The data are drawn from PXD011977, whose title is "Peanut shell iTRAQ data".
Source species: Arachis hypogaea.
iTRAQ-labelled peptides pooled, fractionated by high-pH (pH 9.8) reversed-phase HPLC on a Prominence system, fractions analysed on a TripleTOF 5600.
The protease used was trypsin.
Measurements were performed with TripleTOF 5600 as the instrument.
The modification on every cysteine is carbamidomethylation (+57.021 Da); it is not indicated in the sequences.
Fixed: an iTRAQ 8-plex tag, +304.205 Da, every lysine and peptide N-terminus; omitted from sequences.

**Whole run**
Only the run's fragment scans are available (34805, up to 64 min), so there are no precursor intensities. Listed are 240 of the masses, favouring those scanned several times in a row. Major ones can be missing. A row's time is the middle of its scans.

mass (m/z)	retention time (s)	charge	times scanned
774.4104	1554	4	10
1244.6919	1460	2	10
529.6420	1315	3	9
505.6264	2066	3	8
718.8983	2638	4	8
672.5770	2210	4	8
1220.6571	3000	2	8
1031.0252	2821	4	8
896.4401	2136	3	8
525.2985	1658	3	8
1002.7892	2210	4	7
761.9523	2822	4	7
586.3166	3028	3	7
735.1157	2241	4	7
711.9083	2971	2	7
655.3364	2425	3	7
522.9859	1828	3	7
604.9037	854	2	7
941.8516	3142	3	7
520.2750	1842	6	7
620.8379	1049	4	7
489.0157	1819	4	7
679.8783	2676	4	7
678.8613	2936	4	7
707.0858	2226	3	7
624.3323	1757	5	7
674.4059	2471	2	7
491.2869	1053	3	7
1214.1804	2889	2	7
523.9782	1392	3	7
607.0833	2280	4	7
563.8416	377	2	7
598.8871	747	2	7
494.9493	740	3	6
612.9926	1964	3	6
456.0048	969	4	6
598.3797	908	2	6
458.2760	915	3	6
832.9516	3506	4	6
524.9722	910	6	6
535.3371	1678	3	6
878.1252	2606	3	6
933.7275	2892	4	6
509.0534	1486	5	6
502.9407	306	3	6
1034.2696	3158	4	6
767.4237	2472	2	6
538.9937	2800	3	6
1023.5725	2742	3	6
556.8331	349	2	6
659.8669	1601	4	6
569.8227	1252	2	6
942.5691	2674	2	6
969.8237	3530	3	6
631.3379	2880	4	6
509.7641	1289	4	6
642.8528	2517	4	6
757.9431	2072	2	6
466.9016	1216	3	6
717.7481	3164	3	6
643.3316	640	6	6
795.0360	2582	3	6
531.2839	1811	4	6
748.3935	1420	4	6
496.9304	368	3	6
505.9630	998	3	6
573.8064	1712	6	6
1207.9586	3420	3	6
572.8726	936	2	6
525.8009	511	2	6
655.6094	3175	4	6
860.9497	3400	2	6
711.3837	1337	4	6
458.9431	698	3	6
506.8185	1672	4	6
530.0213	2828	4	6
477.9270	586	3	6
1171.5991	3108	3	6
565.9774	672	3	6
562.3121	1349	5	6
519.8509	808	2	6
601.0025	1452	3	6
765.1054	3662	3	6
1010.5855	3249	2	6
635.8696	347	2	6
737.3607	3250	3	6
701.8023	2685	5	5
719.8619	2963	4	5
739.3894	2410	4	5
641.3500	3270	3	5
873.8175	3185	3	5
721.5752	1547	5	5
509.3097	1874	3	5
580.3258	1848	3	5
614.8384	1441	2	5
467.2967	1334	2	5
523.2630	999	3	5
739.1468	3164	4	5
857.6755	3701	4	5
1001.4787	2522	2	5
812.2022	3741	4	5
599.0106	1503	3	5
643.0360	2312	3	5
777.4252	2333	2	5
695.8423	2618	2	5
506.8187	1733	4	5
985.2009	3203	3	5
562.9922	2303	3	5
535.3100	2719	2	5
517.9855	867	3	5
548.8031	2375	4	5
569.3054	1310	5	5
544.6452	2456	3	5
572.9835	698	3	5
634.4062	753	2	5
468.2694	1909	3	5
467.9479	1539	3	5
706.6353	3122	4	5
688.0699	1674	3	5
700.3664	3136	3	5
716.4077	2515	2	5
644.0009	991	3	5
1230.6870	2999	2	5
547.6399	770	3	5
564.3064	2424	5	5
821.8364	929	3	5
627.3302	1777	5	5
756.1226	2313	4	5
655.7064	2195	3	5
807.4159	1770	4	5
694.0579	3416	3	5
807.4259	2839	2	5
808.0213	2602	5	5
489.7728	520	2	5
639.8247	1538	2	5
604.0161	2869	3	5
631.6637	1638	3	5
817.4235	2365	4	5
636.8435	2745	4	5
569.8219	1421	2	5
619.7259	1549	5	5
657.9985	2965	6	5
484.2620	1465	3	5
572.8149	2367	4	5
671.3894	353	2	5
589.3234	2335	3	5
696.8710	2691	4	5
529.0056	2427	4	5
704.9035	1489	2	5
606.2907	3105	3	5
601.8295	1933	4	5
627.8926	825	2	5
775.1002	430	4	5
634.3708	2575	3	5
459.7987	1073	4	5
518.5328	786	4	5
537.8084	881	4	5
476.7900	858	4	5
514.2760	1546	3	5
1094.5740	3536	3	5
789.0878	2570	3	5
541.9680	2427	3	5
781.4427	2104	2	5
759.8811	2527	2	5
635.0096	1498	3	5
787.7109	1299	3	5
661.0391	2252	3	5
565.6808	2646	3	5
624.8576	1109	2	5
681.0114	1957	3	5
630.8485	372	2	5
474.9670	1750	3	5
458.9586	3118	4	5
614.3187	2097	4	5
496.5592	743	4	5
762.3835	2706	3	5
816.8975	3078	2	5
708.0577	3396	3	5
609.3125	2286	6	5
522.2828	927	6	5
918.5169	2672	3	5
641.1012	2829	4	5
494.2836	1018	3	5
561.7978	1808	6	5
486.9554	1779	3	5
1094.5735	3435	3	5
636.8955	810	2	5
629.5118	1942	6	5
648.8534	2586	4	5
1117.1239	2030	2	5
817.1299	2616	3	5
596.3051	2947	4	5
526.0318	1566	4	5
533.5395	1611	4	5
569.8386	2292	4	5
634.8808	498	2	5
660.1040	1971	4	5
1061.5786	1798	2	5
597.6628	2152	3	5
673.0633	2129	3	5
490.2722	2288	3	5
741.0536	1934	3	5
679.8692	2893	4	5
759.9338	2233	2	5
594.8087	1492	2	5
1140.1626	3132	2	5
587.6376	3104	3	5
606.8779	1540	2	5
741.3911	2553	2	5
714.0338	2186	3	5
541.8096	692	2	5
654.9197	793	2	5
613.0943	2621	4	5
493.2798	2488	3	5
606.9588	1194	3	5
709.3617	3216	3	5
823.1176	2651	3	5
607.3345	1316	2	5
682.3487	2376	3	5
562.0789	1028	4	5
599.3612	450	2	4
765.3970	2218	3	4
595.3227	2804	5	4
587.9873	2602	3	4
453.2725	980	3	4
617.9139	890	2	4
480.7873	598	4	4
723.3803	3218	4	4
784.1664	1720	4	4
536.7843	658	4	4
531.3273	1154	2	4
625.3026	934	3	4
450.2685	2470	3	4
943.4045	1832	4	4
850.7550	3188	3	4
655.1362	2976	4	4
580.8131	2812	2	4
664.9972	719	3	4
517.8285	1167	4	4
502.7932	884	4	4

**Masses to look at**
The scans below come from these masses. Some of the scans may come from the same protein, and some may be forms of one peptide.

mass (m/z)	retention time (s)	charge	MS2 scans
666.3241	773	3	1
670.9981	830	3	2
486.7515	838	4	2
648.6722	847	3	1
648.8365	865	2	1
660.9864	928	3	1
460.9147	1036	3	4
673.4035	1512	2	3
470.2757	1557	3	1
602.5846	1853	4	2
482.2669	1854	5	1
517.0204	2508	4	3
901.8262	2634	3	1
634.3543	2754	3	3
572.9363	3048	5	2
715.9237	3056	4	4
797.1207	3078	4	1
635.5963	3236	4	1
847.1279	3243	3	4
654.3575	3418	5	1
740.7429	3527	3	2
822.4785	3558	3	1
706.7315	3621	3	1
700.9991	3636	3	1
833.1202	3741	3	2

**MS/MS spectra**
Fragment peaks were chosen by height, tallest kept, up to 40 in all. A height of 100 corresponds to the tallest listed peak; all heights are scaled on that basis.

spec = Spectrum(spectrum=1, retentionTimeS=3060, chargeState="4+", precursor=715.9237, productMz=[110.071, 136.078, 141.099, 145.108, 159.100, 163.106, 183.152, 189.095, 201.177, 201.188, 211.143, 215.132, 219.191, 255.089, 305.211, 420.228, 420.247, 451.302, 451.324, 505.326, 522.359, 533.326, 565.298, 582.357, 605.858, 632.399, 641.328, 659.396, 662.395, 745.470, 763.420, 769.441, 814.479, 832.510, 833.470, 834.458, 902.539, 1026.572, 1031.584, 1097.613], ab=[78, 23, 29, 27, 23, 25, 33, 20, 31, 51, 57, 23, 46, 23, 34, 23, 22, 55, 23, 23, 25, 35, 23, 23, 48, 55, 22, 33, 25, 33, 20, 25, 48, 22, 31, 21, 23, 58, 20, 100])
Annotated peaks:
451.324  y1
522.359  y2
769.441  y11++
814.479  y20+++
420.247  b1
533.326  b2
632.399  b3
745.470  b4
832.510  b5
1026.572  b7
1097.613  b8
605.858  b9++
662.395  b10++
505.326  a2
211.143  internal-LP
110.071  immonium H
305.211  cleaved tag
Possible identities:
#1 DLVLSHGALLPLLAQLNEHAK (tentative, 50%)
#2 DLVLSHGALIPLLAQLNEHAK (tentative, 50%)

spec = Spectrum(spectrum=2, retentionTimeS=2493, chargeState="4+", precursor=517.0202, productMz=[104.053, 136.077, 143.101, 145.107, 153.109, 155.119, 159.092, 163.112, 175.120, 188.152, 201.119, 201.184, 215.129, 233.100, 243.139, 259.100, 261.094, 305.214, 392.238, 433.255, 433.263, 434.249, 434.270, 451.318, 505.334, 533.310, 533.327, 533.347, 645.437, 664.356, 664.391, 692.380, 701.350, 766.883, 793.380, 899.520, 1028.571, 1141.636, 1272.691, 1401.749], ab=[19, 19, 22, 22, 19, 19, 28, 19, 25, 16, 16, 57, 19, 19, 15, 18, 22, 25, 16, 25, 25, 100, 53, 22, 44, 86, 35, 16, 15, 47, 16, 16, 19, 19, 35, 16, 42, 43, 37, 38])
Annotated peaks:
175.120  y1
899.520  y4
1028.571  y5
1141.636  y6
1272.691  y7
1401.749  y8
766.883  y9++
434.249  b1
533.327  b2
664.356  b3
692.380  y8-H2O++
505.334  a2
104.053  immonium M
136.077  immonium Y
305.214  cleaved tag
Possible identities:
#1 EVMEMLEEYKR (confident, 99%)

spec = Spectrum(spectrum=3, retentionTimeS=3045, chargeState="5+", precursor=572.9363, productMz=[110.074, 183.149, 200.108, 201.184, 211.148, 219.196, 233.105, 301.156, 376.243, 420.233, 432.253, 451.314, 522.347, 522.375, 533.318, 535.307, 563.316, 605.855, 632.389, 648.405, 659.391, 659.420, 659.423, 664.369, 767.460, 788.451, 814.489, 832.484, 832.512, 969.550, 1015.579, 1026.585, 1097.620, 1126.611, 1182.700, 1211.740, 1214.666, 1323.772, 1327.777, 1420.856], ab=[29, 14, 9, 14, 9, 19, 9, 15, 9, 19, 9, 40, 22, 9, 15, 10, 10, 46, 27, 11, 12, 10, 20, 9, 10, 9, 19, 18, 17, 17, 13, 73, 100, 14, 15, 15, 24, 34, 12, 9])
Annotated peaks:
451.314  y1
522.347  y2
659.420  y3
788.451  y4
1015.579  y6
1214.666  y8
1327.777  y9
664.369  y9++
814.489  y20+++
420.233  b1
533.318  b2
632.389  b3
832.512  b5
969.550  b6
1026.585  b7
1097.620  b8
605.855  b9++
1323.772  b10
1420.856  b11
767.460  b12++
1126.611  y7-NH3
563.316  y7-H2O++
110.074  immonium H
Possible identities:
#1 DLVLSHGALLPLLAQLNEHAK (tentative, 50%)
#2 DLVLSHGALIPLLAQLNEHAK (tentative, 50%)

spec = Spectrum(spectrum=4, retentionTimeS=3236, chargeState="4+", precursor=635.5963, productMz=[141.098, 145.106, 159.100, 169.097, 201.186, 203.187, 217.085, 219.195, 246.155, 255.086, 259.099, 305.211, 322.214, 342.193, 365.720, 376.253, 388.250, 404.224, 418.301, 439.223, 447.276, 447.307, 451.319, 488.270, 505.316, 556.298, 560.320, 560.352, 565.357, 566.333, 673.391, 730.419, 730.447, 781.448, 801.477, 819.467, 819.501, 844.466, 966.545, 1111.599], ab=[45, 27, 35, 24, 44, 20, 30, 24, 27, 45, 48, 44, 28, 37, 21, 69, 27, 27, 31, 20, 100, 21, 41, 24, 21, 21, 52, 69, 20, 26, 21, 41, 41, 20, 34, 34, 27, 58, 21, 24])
Annotated peaks:
246.155  y2
159.100  y3++
404.224  y4
560.320  y6
673.391  y7
730.419  y8
365.720  y8++
844.466  y9
376.253  b1
819.501  b6
966.545  b7
730.447  b5-H2O
801.477  b6-H2O
305.211  cleaved tag
Possible identities:
#1 AALTSAFVTDFPAVNGLGVSAAR (fairly confident, 90%)

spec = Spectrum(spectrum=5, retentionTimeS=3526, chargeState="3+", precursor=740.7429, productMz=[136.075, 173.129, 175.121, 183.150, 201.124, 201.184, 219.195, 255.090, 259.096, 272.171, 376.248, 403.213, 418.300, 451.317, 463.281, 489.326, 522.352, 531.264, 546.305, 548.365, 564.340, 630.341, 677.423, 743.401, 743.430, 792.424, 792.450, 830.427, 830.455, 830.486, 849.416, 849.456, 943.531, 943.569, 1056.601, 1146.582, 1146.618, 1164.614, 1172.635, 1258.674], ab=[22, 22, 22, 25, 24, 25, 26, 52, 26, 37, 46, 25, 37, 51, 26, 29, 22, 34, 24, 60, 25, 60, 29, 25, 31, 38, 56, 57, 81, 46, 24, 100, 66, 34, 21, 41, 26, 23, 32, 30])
Annotated peaks:
175.121  y1
272.171  y2
403.213  y3
531.264  y4
630.341  y5
743.430  y6
830.455  y7
943.531  y8
1258.674  y11
376.248  b1
463.281  b2
564.340  b3
677.423  b4
792.450  b5
849.456  b6
1164.614  b9
1146.582  b9-H2O
173.129  internal-SL-CO
201.124  internal-SL
Possible identities:
#1 ASTLDGIDSLLSIVQMPR (confident, 99%)

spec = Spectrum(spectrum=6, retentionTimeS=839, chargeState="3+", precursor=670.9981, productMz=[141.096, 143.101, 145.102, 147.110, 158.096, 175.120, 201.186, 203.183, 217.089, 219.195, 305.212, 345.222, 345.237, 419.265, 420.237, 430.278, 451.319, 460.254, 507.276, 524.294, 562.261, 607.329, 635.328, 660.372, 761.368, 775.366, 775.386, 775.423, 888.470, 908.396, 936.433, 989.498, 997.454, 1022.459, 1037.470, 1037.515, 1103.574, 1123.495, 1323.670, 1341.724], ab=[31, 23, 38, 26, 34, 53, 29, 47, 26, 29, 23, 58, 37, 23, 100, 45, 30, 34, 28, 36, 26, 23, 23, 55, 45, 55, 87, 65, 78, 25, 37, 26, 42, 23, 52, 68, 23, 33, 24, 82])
Annotated peaks:
175.120  y1
430.278  y4
660.372  y6
775.386  y7
888.470  y8
1103.574  y10
420.237  b1
507.276  b2
635.328  b3
1022.459  b7
1123.495  b8
761.368  b5-H2O
607.329  a3
305.212  cleaved tag
Possible identities:
#1 DSQGSENTLDTEALAR (confident, 99%)

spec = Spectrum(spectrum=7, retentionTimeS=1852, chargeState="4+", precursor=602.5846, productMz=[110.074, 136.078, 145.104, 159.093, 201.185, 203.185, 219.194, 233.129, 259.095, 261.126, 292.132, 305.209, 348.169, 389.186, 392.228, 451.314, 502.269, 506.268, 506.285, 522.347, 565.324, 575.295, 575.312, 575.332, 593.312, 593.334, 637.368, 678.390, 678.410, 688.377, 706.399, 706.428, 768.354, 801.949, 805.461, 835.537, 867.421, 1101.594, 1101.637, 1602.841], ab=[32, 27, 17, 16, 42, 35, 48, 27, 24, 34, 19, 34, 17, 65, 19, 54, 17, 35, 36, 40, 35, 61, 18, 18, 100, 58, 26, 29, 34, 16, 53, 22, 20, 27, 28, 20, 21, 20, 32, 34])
Annotated peaks:
451.314  y1
522.347  y2
637.368  y3
1101.637  y7
1602.841  y11
801.949  y11++
506.285  b2
593.312  b3
706.399  b4
805.461  b5
575.312  b3-H2O
688.377  b4-H2O
565.324  a3
110.074  immonium H
136.078  immonium Y
305.209  cleaved tag
Possible identities:
#1 SNSLVPYQLHEVVDAK (fairly confident, 90%)

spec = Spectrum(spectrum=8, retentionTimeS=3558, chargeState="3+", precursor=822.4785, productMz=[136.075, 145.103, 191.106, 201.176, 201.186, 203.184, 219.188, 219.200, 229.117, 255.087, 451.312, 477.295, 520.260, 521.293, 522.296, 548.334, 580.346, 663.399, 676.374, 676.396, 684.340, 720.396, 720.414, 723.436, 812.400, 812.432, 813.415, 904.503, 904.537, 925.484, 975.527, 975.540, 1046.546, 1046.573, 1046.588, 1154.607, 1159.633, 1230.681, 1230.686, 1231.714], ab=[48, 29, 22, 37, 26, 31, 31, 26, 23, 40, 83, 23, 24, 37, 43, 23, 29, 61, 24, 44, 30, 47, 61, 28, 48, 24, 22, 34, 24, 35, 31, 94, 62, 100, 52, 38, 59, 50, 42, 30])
Annotated peaks:
451.312  y1
663.399  y3
720.414  y4
904.537  y6
477.295  b2
548.334  b3
676.396  b4
904.503  b6
975.540  b7
1046.573  b8
1230.686  b10
Possible identities:
#1 TAAQLDAALAFLAAIGPDK (confident, 99%)

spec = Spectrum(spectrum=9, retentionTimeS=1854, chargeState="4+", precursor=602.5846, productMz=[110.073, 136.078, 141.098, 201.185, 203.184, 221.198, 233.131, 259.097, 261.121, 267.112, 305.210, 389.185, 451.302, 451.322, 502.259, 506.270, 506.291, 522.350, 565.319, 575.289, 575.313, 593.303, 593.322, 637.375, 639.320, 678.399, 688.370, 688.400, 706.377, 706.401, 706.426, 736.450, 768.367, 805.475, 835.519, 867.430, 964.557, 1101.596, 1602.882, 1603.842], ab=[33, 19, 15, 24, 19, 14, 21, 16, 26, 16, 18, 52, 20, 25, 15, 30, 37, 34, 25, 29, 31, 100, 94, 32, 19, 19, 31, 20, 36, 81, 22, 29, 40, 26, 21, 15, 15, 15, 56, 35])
Same precursor as scan 7 and at about the same time. The peaks in common include scan 7's b2, b3, b4, b5, y1, y2 and y3.
Annotated peaks:
451.322  y1
522.350  y2
637.375  y3
736.450  y4
835.519  y5
964.557  y6
1602.882  y11
506.291  b2
593.322  b3
706.401  b4
805.475  b5
575.313  b3-H2O
688.400  b4-H2O
565.319  a3
233.131  internal-PY-CO
261.121  internal-PY
389.185  internal-PYQ
768.367  internal-PYQLHE
110.073  immonium H
136.078  immonium Y
Possible identities:
#1 SNSLVPYQLHEVVDAK (confident, 99%)

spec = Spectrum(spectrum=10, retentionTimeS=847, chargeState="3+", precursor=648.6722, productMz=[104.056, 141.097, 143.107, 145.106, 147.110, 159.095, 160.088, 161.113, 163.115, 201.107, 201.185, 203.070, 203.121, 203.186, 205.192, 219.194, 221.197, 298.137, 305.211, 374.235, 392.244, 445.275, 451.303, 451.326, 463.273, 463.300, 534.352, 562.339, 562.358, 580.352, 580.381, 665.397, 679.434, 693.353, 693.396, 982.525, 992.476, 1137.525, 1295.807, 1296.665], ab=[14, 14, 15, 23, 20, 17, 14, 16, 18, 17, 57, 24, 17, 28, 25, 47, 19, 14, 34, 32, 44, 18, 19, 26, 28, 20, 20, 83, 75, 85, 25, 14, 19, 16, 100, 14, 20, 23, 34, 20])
Annotated peaks:
451.326  y1
580.352  y2
679.434  y3
392.244  b1
463.273  b2
562.358  b3
693.396  b4
1137.525  b8
445.275  b2-H2O
534.352  a3
665.397  a4
305.211  cleaved tag
Possible identities:
#1 SAVMVDDDQVEK (confident, 99%)

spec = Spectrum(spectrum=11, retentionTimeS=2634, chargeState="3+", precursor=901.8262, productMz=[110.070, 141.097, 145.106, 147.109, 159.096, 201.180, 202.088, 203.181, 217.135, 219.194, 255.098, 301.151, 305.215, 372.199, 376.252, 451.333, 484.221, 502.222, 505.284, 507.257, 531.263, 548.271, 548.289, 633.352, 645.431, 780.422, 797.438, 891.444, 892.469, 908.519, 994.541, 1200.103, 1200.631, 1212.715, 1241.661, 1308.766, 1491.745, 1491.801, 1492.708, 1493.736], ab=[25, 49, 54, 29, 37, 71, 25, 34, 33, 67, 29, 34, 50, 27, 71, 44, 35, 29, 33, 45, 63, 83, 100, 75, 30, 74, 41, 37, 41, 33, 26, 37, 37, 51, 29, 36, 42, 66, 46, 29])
Annotated peaks:
548.289  y4
891.444  y7
1491.745  y12
376.252  b1
505.284  b2
633.352  b3
780.422  b4
1212.715  b5
531.263  y4-NH3
305.215  cleaved tag
Possible identities:
#1 AEQFKPFEQVTLEPFER (fairly confident, 90%)

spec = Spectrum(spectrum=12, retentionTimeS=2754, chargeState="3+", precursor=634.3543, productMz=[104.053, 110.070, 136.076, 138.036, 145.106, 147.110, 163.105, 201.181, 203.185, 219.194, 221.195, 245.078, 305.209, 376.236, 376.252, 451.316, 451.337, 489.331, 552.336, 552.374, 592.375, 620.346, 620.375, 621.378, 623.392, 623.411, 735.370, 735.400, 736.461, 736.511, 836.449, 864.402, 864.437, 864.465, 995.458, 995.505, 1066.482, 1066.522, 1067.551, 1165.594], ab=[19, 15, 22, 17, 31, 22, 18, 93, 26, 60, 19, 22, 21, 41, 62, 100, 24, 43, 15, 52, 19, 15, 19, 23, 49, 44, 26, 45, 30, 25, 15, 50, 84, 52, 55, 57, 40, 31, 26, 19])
Annotated peaks:
451.316  y1
552.374  y2
623.411  y3
376.252  b1
489.331  b2
620.375  b3
735.400  b4
864.437  b5
1066.522  b7
1165.594  b8
592.375  a3
836.449  a5
104.053  immonium M
Possible identities:
#1 ALMDEMAVIATK (confident, 99%)

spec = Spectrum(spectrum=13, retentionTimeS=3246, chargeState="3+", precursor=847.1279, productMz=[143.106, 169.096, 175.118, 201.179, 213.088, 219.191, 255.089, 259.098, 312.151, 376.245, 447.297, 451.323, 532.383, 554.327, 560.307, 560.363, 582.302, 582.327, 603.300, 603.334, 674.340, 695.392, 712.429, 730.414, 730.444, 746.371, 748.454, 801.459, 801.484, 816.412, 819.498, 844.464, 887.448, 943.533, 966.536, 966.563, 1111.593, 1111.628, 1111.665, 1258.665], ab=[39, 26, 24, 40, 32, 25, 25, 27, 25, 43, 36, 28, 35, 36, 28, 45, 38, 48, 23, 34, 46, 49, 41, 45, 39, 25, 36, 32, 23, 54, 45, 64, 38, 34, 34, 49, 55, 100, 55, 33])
The same neutral mass as scan 4, at another charge and at about the same time. The peaks in common include scan 4's b1, b6, b7, y6, y8 and y9.
Annotated peaks:
175.118  y1
560.307  y6
730.414  y8
844.464  y9
943.533  y10
1111.628  y12
376.245  b1
560.363  b3
748.454  b5
819.498  b6
966.563  b7
730.444  b5-H2O
801.484  b6-H2O
532.383  a3
Possible identities:
#1 AALTSAFVTDFPAVNGLGVSAAR (confident, 99%)

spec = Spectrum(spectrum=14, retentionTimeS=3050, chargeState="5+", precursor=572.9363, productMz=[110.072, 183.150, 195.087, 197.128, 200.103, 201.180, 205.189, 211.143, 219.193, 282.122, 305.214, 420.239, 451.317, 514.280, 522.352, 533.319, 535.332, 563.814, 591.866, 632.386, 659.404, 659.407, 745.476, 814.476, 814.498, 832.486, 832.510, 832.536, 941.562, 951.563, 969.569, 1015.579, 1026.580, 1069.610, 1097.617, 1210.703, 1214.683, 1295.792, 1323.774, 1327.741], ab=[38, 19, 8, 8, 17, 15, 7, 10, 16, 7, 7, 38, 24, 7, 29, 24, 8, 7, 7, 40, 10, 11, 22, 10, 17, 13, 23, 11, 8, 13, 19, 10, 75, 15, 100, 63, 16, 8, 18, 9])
Annotated peaks:
451.317  y1
522.352  y2
659.407  y3
1015.579  y6
1214.683  y8
1327.741  y9
814.498  y20+++
420.239  b1
533.319  b2
632.386  b3
745.476  b4
832.510  b5
969.569  b6
1026.580  b7
1097.617  b8
1210.703  b9
1323.774  b10
563.814  y7-NH3++
951.563  b6-H2O
941.562  a6
1295.792  a10
183.150  internal-LP-CO
195.087  internal-HG
200.103  internal-AQ
211.143  internal-LP
110.072  immonium H
Possible identities:
#1 DLVLSHGALLPLLAQLNEHAK (tentative, 50%)
#2 DLVLSHGALIPLLAQLNEHAK (tentative, 50%)

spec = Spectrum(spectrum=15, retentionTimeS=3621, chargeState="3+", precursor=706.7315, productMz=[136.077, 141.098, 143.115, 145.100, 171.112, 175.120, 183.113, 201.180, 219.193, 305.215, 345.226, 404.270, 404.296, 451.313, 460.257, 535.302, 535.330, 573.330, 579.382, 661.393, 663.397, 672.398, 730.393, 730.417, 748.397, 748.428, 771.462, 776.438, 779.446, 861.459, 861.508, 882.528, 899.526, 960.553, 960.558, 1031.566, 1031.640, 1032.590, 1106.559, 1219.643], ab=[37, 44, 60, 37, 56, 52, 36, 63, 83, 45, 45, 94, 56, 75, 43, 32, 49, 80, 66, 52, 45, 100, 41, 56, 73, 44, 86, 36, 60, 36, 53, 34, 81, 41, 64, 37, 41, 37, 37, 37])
Annotated peaks:
175.120  y1
345.226  y3
460.257  y4
573.330  y5
672.398  y6
771.462  y7
899.526  y8
535.330  b2
1106.559  b7
1219.643  b8
Possible identities:
#1 VMQLTDNIQVVLDAVR (confident, 99%)

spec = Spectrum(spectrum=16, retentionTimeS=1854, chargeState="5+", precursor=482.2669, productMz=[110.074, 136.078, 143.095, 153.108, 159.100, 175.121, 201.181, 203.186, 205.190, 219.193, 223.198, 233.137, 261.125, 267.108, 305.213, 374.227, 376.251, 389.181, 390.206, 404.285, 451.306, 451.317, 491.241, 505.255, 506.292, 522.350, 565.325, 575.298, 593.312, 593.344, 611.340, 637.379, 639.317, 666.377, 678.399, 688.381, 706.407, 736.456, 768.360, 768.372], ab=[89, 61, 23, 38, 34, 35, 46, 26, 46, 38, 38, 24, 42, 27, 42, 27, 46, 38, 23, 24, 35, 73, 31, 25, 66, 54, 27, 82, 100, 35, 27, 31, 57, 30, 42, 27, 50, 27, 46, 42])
Same neutral mass as scan 7, at another charge and at about the same time. The peaks in common include that scan's b2, b3, b4, y1, y2 and y3.
Annotated peaks:
451.317  y1
522.350  y2
637.379  y3
736.456  y4
506.292  b2
593.312  b3
706.407  b4
575.298  b3-H2O
688.381  b4-H2O
565.325  a3
261.125  internal-PY
267.108  internal-HE
389.181  internal-PYQ
110.074  immonium H
136.078  immonium Y
305.213  cleaved tag
Possible identities:
#1 SNSLVPYQLHEVVDAK (fairly confident, 90%)

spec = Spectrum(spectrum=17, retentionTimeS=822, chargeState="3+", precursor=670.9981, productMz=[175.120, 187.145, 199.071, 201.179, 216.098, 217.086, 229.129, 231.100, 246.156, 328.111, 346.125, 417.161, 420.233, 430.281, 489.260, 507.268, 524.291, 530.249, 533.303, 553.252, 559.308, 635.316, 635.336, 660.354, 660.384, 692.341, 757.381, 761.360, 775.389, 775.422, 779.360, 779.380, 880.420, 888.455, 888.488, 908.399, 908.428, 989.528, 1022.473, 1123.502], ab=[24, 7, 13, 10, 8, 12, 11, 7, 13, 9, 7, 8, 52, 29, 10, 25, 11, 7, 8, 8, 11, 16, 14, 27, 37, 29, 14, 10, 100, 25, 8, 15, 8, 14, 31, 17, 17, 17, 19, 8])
Same precursor as scan 6 and at about the same time. Recurring here: scan 6's b2, b3, b7, b8, y1, y4, y7 and y8.
Annotated peaks:
175.120  y1
246.156  y2
430.281  y4
775.389  y7
888.488  y8
989.528  y9
420.233  b1
507.268  b2
635.336  b3
692.341  b4
779.380  b5
908.428  b6
1022.473  b7
1123.502  b8
229.129  y2-NH3
757.381  y7-H2O
489.260  b2-H2O
761.360  b5-H2O
216.098  internal-SQ
231.100  internal-TE
346.125  internal-DTE
417.161  internal-DTEA
Possible identities:
#1 DSQGSENTLDTEALAR (confident, 99%)

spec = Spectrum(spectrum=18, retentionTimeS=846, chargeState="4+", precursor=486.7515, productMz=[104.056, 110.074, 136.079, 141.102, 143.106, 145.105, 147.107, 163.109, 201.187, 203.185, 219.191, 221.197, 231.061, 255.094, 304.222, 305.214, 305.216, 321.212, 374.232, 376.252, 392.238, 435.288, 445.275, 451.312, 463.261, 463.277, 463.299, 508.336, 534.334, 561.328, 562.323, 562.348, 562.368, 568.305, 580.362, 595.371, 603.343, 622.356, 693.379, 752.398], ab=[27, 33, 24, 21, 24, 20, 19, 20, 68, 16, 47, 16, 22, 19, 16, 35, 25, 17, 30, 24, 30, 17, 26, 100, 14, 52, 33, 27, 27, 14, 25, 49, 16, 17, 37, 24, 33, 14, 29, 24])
Same neutral mass as scan 10, at another charge and at about the same time. Recurring here: that scan's b1, b2, b3 and y2.
Annotated peaks:
451.312  y1
580.362  y2
392.238  b1
463.277  b2
562.348  b3
693.379  b4
445.275  b2-H2O
435.288  a2
Possible identities:
#1 SAVMVDDDQVEK (confident, 99%)

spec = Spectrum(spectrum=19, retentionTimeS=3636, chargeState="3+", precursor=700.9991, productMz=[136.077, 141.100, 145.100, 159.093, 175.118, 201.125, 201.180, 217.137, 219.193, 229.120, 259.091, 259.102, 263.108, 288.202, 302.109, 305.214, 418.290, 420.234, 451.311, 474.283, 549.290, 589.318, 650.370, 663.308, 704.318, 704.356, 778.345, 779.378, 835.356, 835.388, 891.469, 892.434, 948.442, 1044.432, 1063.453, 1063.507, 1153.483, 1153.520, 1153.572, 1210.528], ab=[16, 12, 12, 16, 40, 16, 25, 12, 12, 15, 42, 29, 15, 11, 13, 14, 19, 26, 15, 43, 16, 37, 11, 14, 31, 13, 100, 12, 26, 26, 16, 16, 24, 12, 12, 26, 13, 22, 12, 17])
Annotated peaks:
175.118  y1
288.202  y2
474.283  y3
589.318  y4
835.388  y6
1063.507  y8
420.234  b1
549.290  b2
778.345  b4
1153.520  b7
201.125  internal-DL-CO
229.120  internal-DL
159.093  immonium W
305.214  cleaved tag
Possible identities:
#1 DENDLFDIMDDWLR (confident, 99%)

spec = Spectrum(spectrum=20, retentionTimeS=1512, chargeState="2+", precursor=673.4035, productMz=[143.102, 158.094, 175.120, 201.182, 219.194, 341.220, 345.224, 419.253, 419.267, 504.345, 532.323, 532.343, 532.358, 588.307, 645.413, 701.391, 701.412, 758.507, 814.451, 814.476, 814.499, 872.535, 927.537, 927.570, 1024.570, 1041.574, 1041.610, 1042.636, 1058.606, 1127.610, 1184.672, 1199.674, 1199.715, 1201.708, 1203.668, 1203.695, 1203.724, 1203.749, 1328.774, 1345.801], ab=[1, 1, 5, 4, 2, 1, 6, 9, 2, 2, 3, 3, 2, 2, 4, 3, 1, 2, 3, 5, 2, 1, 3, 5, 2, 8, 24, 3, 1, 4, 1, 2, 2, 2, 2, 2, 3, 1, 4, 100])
Annotated peaks:
175.120  y1
345.224  y3
588.307  y5
701.391  y6
814.476  y7
927.570  y8
419.253  b1
532.343  b2
645.413  b3
758.507  b4
872.535  b5
1058.606  b7
158.094  y1-NH3
1041.574  b7-NH3
504.345  a2
1345.801  prec
Possible identities:
#1 NILLNEGIR (confident, 99%)

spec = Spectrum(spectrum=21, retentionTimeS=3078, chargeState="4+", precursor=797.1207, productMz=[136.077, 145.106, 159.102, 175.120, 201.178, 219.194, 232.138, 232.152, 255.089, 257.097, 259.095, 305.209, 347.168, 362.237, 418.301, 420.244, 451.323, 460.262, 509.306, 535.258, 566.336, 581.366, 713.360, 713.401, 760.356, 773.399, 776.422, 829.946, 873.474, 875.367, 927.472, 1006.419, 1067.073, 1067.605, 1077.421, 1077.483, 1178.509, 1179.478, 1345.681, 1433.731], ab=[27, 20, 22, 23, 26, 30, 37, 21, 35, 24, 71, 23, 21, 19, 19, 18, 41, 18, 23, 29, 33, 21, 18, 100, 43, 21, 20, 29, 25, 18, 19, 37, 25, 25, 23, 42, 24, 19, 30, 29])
Annotated peaks:
175.120  y1
232.138  y2
347.168  y3
760.356  y7
1006.419  y9
1077.483  y10
1178.509  y11
362.237  b1
509.306  b2
713.401  b4
Possible identities:
#1 GFGFVNFSSDESASSALTAMDGQDLN(+0.98)GR (fairly confident, 90%)

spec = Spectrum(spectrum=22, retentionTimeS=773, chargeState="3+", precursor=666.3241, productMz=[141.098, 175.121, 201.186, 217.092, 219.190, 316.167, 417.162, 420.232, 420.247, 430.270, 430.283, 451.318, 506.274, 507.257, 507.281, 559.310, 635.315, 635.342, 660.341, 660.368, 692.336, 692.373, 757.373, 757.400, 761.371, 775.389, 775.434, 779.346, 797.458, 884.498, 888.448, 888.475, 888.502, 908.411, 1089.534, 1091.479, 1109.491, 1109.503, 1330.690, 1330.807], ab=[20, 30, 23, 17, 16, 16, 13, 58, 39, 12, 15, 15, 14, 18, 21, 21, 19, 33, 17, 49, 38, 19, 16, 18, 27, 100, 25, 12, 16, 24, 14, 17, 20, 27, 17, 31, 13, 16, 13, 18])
Annotated peaks:
175.121  y1
430.283  y4
559.310  y5
660.368  y6
775.389  y7
888.475  y8
1089.534  y10
420.247  b1
507.281  b2
635.342  b3
908.411  b6
1109.503  b8
757.373  y7-H2O
761.371  b5-H2O
1091.479  b8-H2O
417.162  internal-DTEA
Possible identities:
#1 DSQGSENSLDTEALAR (confident, 99%)

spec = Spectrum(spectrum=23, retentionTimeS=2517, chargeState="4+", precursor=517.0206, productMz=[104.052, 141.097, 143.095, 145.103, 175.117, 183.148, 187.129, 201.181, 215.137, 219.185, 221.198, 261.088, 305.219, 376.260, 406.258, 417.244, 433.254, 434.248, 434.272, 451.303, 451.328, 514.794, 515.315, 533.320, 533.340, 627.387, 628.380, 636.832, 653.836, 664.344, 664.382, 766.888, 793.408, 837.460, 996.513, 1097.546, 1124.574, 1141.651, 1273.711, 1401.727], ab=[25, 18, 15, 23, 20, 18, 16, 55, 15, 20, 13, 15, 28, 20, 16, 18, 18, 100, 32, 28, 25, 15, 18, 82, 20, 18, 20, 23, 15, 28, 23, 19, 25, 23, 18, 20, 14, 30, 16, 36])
The same precursor as scan 2 and at about the same time. Recurring here: scan 2's b1, b2, y1, y6, y8 and y9++.
Annotated peaks:
175.117  y1
514.794  y5++
1141.651  y6
1401.727  y8
766.888  y9++
434.248  b1
533.320  b2
793.408  b4
515.315  b2-H2O
406.258  a1
104.052  immonium M
Possible identities:
#1 EVMEMLEEYKR (confident, 99%)

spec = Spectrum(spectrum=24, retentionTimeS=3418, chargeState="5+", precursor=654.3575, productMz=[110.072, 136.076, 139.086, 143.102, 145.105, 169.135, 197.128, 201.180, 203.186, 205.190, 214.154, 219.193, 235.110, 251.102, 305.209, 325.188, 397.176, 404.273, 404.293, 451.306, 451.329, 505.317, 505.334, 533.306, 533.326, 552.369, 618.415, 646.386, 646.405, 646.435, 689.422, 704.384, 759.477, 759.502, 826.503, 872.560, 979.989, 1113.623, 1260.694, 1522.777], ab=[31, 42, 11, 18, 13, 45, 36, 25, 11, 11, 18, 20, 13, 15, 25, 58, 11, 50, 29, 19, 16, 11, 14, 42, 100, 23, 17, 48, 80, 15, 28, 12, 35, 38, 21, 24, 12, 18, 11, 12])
Annotated peaks:
552.369  y2
689.422  y3
1113.623  y7
1260.694  y8
704.384  y9++
1522.777  y10
979.989  y14++
533.326  b2
646.405  b3
759.502  b4
872.560  b5
505.334  a2
618.415  a3
197.128  internal-PV
325.188  internal-PVQ
110.072  immonium H
136.076  immonium Y
305.209  cleaved tag
Possible identities:
#1 VELLLPVQIGDYTDFFSSLHHTK (confident, 99%)

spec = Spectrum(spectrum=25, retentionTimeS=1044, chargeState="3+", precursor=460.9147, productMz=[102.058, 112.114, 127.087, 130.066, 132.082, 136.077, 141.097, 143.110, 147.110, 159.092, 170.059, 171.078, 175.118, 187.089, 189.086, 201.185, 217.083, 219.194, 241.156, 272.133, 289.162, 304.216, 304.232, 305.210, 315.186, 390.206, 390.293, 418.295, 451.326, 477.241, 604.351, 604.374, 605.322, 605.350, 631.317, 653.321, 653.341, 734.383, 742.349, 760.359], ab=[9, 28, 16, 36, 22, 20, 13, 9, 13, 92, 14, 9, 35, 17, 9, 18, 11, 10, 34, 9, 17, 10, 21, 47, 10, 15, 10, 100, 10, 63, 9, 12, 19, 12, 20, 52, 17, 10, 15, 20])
Annotated peaks: -
Possible identities: no peptide assigned

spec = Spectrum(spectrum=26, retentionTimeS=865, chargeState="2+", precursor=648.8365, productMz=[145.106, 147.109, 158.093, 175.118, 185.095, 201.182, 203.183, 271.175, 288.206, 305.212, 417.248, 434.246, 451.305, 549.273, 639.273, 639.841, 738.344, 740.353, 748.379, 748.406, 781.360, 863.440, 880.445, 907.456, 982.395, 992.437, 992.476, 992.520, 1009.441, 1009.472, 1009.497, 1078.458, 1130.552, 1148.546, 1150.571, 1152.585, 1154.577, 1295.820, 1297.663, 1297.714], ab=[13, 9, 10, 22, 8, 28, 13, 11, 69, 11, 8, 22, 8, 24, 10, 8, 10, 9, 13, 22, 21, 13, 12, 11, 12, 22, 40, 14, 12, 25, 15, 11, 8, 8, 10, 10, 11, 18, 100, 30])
Annotated peaks:
175.118  y1
288.206  y2
417.248  y3
748.406  y6
863.440  y7
549.273  b2
781.360  b4
880.445  b5
1009.472  b6
158.093  y1-NH3
271.175  y2-NH3
639.841  prec-H2O++
305.212  cleaved tag
Possible identities:
#1 EDTMVEIR (confident, 99%)

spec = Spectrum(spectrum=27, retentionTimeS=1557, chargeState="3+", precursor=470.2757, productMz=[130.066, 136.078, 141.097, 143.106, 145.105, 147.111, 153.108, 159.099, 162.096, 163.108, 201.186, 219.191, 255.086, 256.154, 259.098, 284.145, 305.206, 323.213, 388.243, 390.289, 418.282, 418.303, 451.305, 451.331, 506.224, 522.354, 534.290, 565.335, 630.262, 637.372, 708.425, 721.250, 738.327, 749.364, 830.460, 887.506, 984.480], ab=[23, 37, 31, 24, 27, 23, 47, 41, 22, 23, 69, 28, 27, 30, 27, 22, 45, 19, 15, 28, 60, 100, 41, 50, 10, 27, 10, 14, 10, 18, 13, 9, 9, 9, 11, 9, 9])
Annotated peaks:
522.354  y2
637.372  y3
708.425  y4
418.303  b1
887.506  b5
Possible identities:
#1 LPWADAK (tentative, 50%)

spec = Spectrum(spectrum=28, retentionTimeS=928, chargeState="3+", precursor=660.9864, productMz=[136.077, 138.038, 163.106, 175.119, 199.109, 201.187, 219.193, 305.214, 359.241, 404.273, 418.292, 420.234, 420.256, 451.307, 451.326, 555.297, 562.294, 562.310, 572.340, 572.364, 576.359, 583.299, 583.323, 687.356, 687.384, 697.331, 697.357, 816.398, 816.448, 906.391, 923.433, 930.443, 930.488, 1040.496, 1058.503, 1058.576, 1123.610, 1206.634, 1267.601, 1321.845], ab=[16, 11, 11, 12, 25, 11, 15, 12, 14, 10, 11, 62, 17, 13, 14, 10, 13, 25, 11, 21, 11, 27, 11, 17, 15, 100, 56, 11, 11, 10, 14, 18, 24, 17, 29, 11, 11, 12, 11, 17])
Annotated peaks:
175.119  y1
359.241  y3
572.340  y5
687.384  y6
930.443  y8
1058.503  y9
420.234  b1
583.299  b2
697.357  b3
923.433  b5
1040.496  y9-H2O
1267.601  y11-NH3
906.391  b5-NH3
555.297  a2
136.077  immonium Y
Possible identities:
#1 DYNPEQNEDNVLAR (confident, 99%)

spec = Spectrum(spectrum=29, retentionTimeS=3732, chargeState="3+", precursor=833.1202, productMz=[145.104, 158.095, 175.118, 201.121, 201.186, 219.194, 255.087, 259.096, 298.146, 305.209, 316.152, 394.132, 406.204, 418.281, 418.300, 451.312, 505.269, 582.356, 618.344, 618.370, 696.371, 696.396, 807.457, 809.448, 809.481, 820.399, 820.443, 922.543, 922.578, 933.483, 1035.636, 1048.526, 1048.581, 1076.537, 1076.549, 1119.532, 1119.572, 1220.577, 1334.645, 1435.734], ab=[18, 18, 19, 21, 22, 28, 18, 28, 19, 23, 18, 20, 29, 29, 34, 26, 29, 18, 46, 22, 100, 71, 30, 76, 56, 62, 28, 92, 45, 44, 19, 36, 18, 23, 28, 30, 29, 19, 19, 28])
Annotated peaks:
175.118  y1
406.204  y4
505.269  y5
933.483  y9
1048.526  y10
1119.572  y11
1334.645  y13
418.300  b1
696.396  b3
809.481  b4
922.543  b5
1035.636  b6
158.095  y1-NH3
316.152  internal-DLS
Possible identities:
#1 LYDLLLQNTADLSDLVSSGR (confident, 99%)

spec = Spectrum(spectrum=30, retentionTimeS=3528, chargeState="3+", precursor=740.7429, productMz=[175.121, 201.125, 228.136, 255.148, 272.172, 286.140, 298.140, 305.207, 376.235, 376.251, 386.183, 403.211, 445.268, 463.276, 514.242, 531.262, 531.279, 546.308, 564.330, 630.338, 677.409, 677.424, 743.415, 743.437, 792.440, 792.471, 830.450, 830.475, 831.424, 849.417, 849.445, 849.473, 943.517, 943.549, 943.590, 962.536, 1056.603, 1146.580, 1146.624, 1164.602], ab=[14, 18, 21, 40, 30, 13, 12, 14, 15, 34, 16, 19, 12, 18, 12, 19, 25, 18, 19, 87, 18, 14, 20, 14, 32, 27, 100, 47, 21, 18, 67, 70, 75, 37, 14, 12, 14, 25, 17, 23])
The same precursor as scan 5 and at about the same time. Recurring here: that scan's b9, y1, y2, y3, y5, y6, y7 and y8.
Annotated peaks:
175.121  y1
272.172  y2
403.211  y3
531.279  y4
630.338  y5
743.415  y6
830.450  y7
943.549  y8
1056.603  y9
376.251  b1
463.276  b2
564.330  b3
677.409  b4
792.440  b5
849.473  b6
962.536  b7
1164.602  b9
255.148  y2-NH3
386.183  y3-NH3
514.242  y4-NH3
445.268  b2-H2O
546.308  b3-H2O
1146.580  b9-H2O
201.125  internal-SL
286.140  internal-LDG
Possible identities:
#1 ASTLDGIDSLLSIVQMPR (confident, 99%)

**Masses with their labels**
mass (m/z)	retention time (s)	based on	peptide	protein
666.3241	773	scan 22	DSQGSENSLDTEALAR	a variant or close relative of Cysteine proteinase inhibitor (A0A445C0E0)
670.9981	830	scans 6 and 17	DSQGSENTLDTEALAR	Cysteine proteinase inhibitor (A0A445C0E0)
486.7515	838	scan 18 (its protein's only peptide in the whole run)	SAVMVDDDQVEK	50S ribosomal protein L31 (A0A444YWY3) (rests on one peptide)
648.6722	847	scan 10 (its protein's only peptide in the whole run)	SAVMVDDDQVEK	50S ribosomal protein L31 (A0A444YWY3) (rests on one peptide)
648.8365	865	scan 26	EDTMVEIR	IBB domain-containing protein (A0A445BKU3)
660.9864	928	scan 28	DYNPEQNEDNVLAR	photosystem I (A0A445BUL7)
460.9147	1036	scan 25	not assigned	-
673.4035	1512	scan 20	NILLNEGIR	a variant or close relative of Photosystem II D2 protein (A0A6B9V8M8)
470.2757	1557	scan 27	LPWADAK (uncertain)	glutamine--tRNA ligase (A0A444XUY1), if the peptide is right
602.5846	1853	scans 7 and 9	SNSLVPYQLHEVVDAK	Cysteine proteinase inhibitor (A0A445C0E0)
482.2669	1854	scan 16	SNSLVPYQLHEVVDAK	Cysteine proteinase inhibitor (A0A445C0E0)
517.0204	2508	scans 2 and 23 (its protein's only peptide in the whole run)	EVMEMLEEYKR	Signal recognition particle 54 kDa protein (A0A444YZJ2) (rests on one peptide)
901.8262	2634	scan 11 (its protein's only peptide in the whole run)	AEQFKPFEQVTLEPFER	Mediator of RNA polymerase II transcription subunit 36a (A0A445CYZ8) (rests on one peptide)
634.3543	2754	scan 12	ALMDEMAVIATK	PEPC3
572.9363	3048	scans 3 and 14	DLVLSHGALLPLLAQLNEHAK (I or L uncertain)	IBB domain-containing protein (A0A445BKU3)
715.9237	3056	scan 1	DLVLSHGALLPLLAQLNEHAK (I or L uncertain)	IBB domain-containing protein (A0A445BKU3)
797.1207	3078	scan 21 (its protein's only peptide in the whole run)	GFGFVNFSSDESASSALTAMDGQDLN(+0.98)GR	RRM domain-containing protein (A0A444YN73) (rests on one peptide)
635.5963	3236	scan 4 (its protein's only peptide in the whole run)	AALTSAFVTDFPAVNGLGVSAAR	Germin-like protein (A0A445BMQ6) (rests on one peptide)
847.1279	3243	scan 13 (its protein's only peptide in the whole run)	AALTSAFVTDFPAVNGLGVSAAR	Germin-like protein (A0A445BMQ6) (rests on one peptide)
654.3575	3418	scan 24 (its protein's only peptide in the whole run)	VELLLPVQIGDYTDFFSSLHHTK	fumarylacetoacetase (A0A444ZCX7) (rests on one peptide)
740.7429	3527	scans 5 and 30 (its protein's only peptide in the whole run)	ASTLDGIDSLLSIVQMPR	phosphoribosylaminoimidazole carboxylase (A0A444XNG7) (rests on one peptide)
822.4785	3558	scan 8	TAAQLDAALAFLAAIGPDK	a variant or close relative of glutamine--tRNA ligase (A0A444XUY1)
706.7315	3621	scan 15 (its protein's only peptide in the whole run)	VMQLTDNIQVVLDAVR	HTH La-type RNA-binding domain-containing protein (A0A445ALS2) (rests on one peptide)
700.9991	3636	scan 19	DENDLFDIMDDWLR	Photosystem II D2 protein (A0A6B9V8M8)
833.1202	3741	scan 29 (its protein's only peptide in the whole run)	LYDLLLQNTADLSDLVSSGR	Signal recognition particle subunit SRP68 (A0A444XXH6) (rests on one peptide)

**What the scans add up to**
- Scans 1, 3, 14 and 26: 2 peptides of IBB domain-containing protein (Ahy_A09g044801, A0A445BKU3). These scans cover residues 32-39 and 196-216 of its 1183 residues.
- Scans 6, 7, 9, 16, 17 and 22: 3 peptides of Cysteine proteinase inhibitor (Ahy_A08g040602, A0A445C0E0) or of its close relatives.
- Scans 19 and 20: 2 peptides of Photosystem II D2 protein (DS421_19g655850, A0A6B9V8M8) or of its close relatives.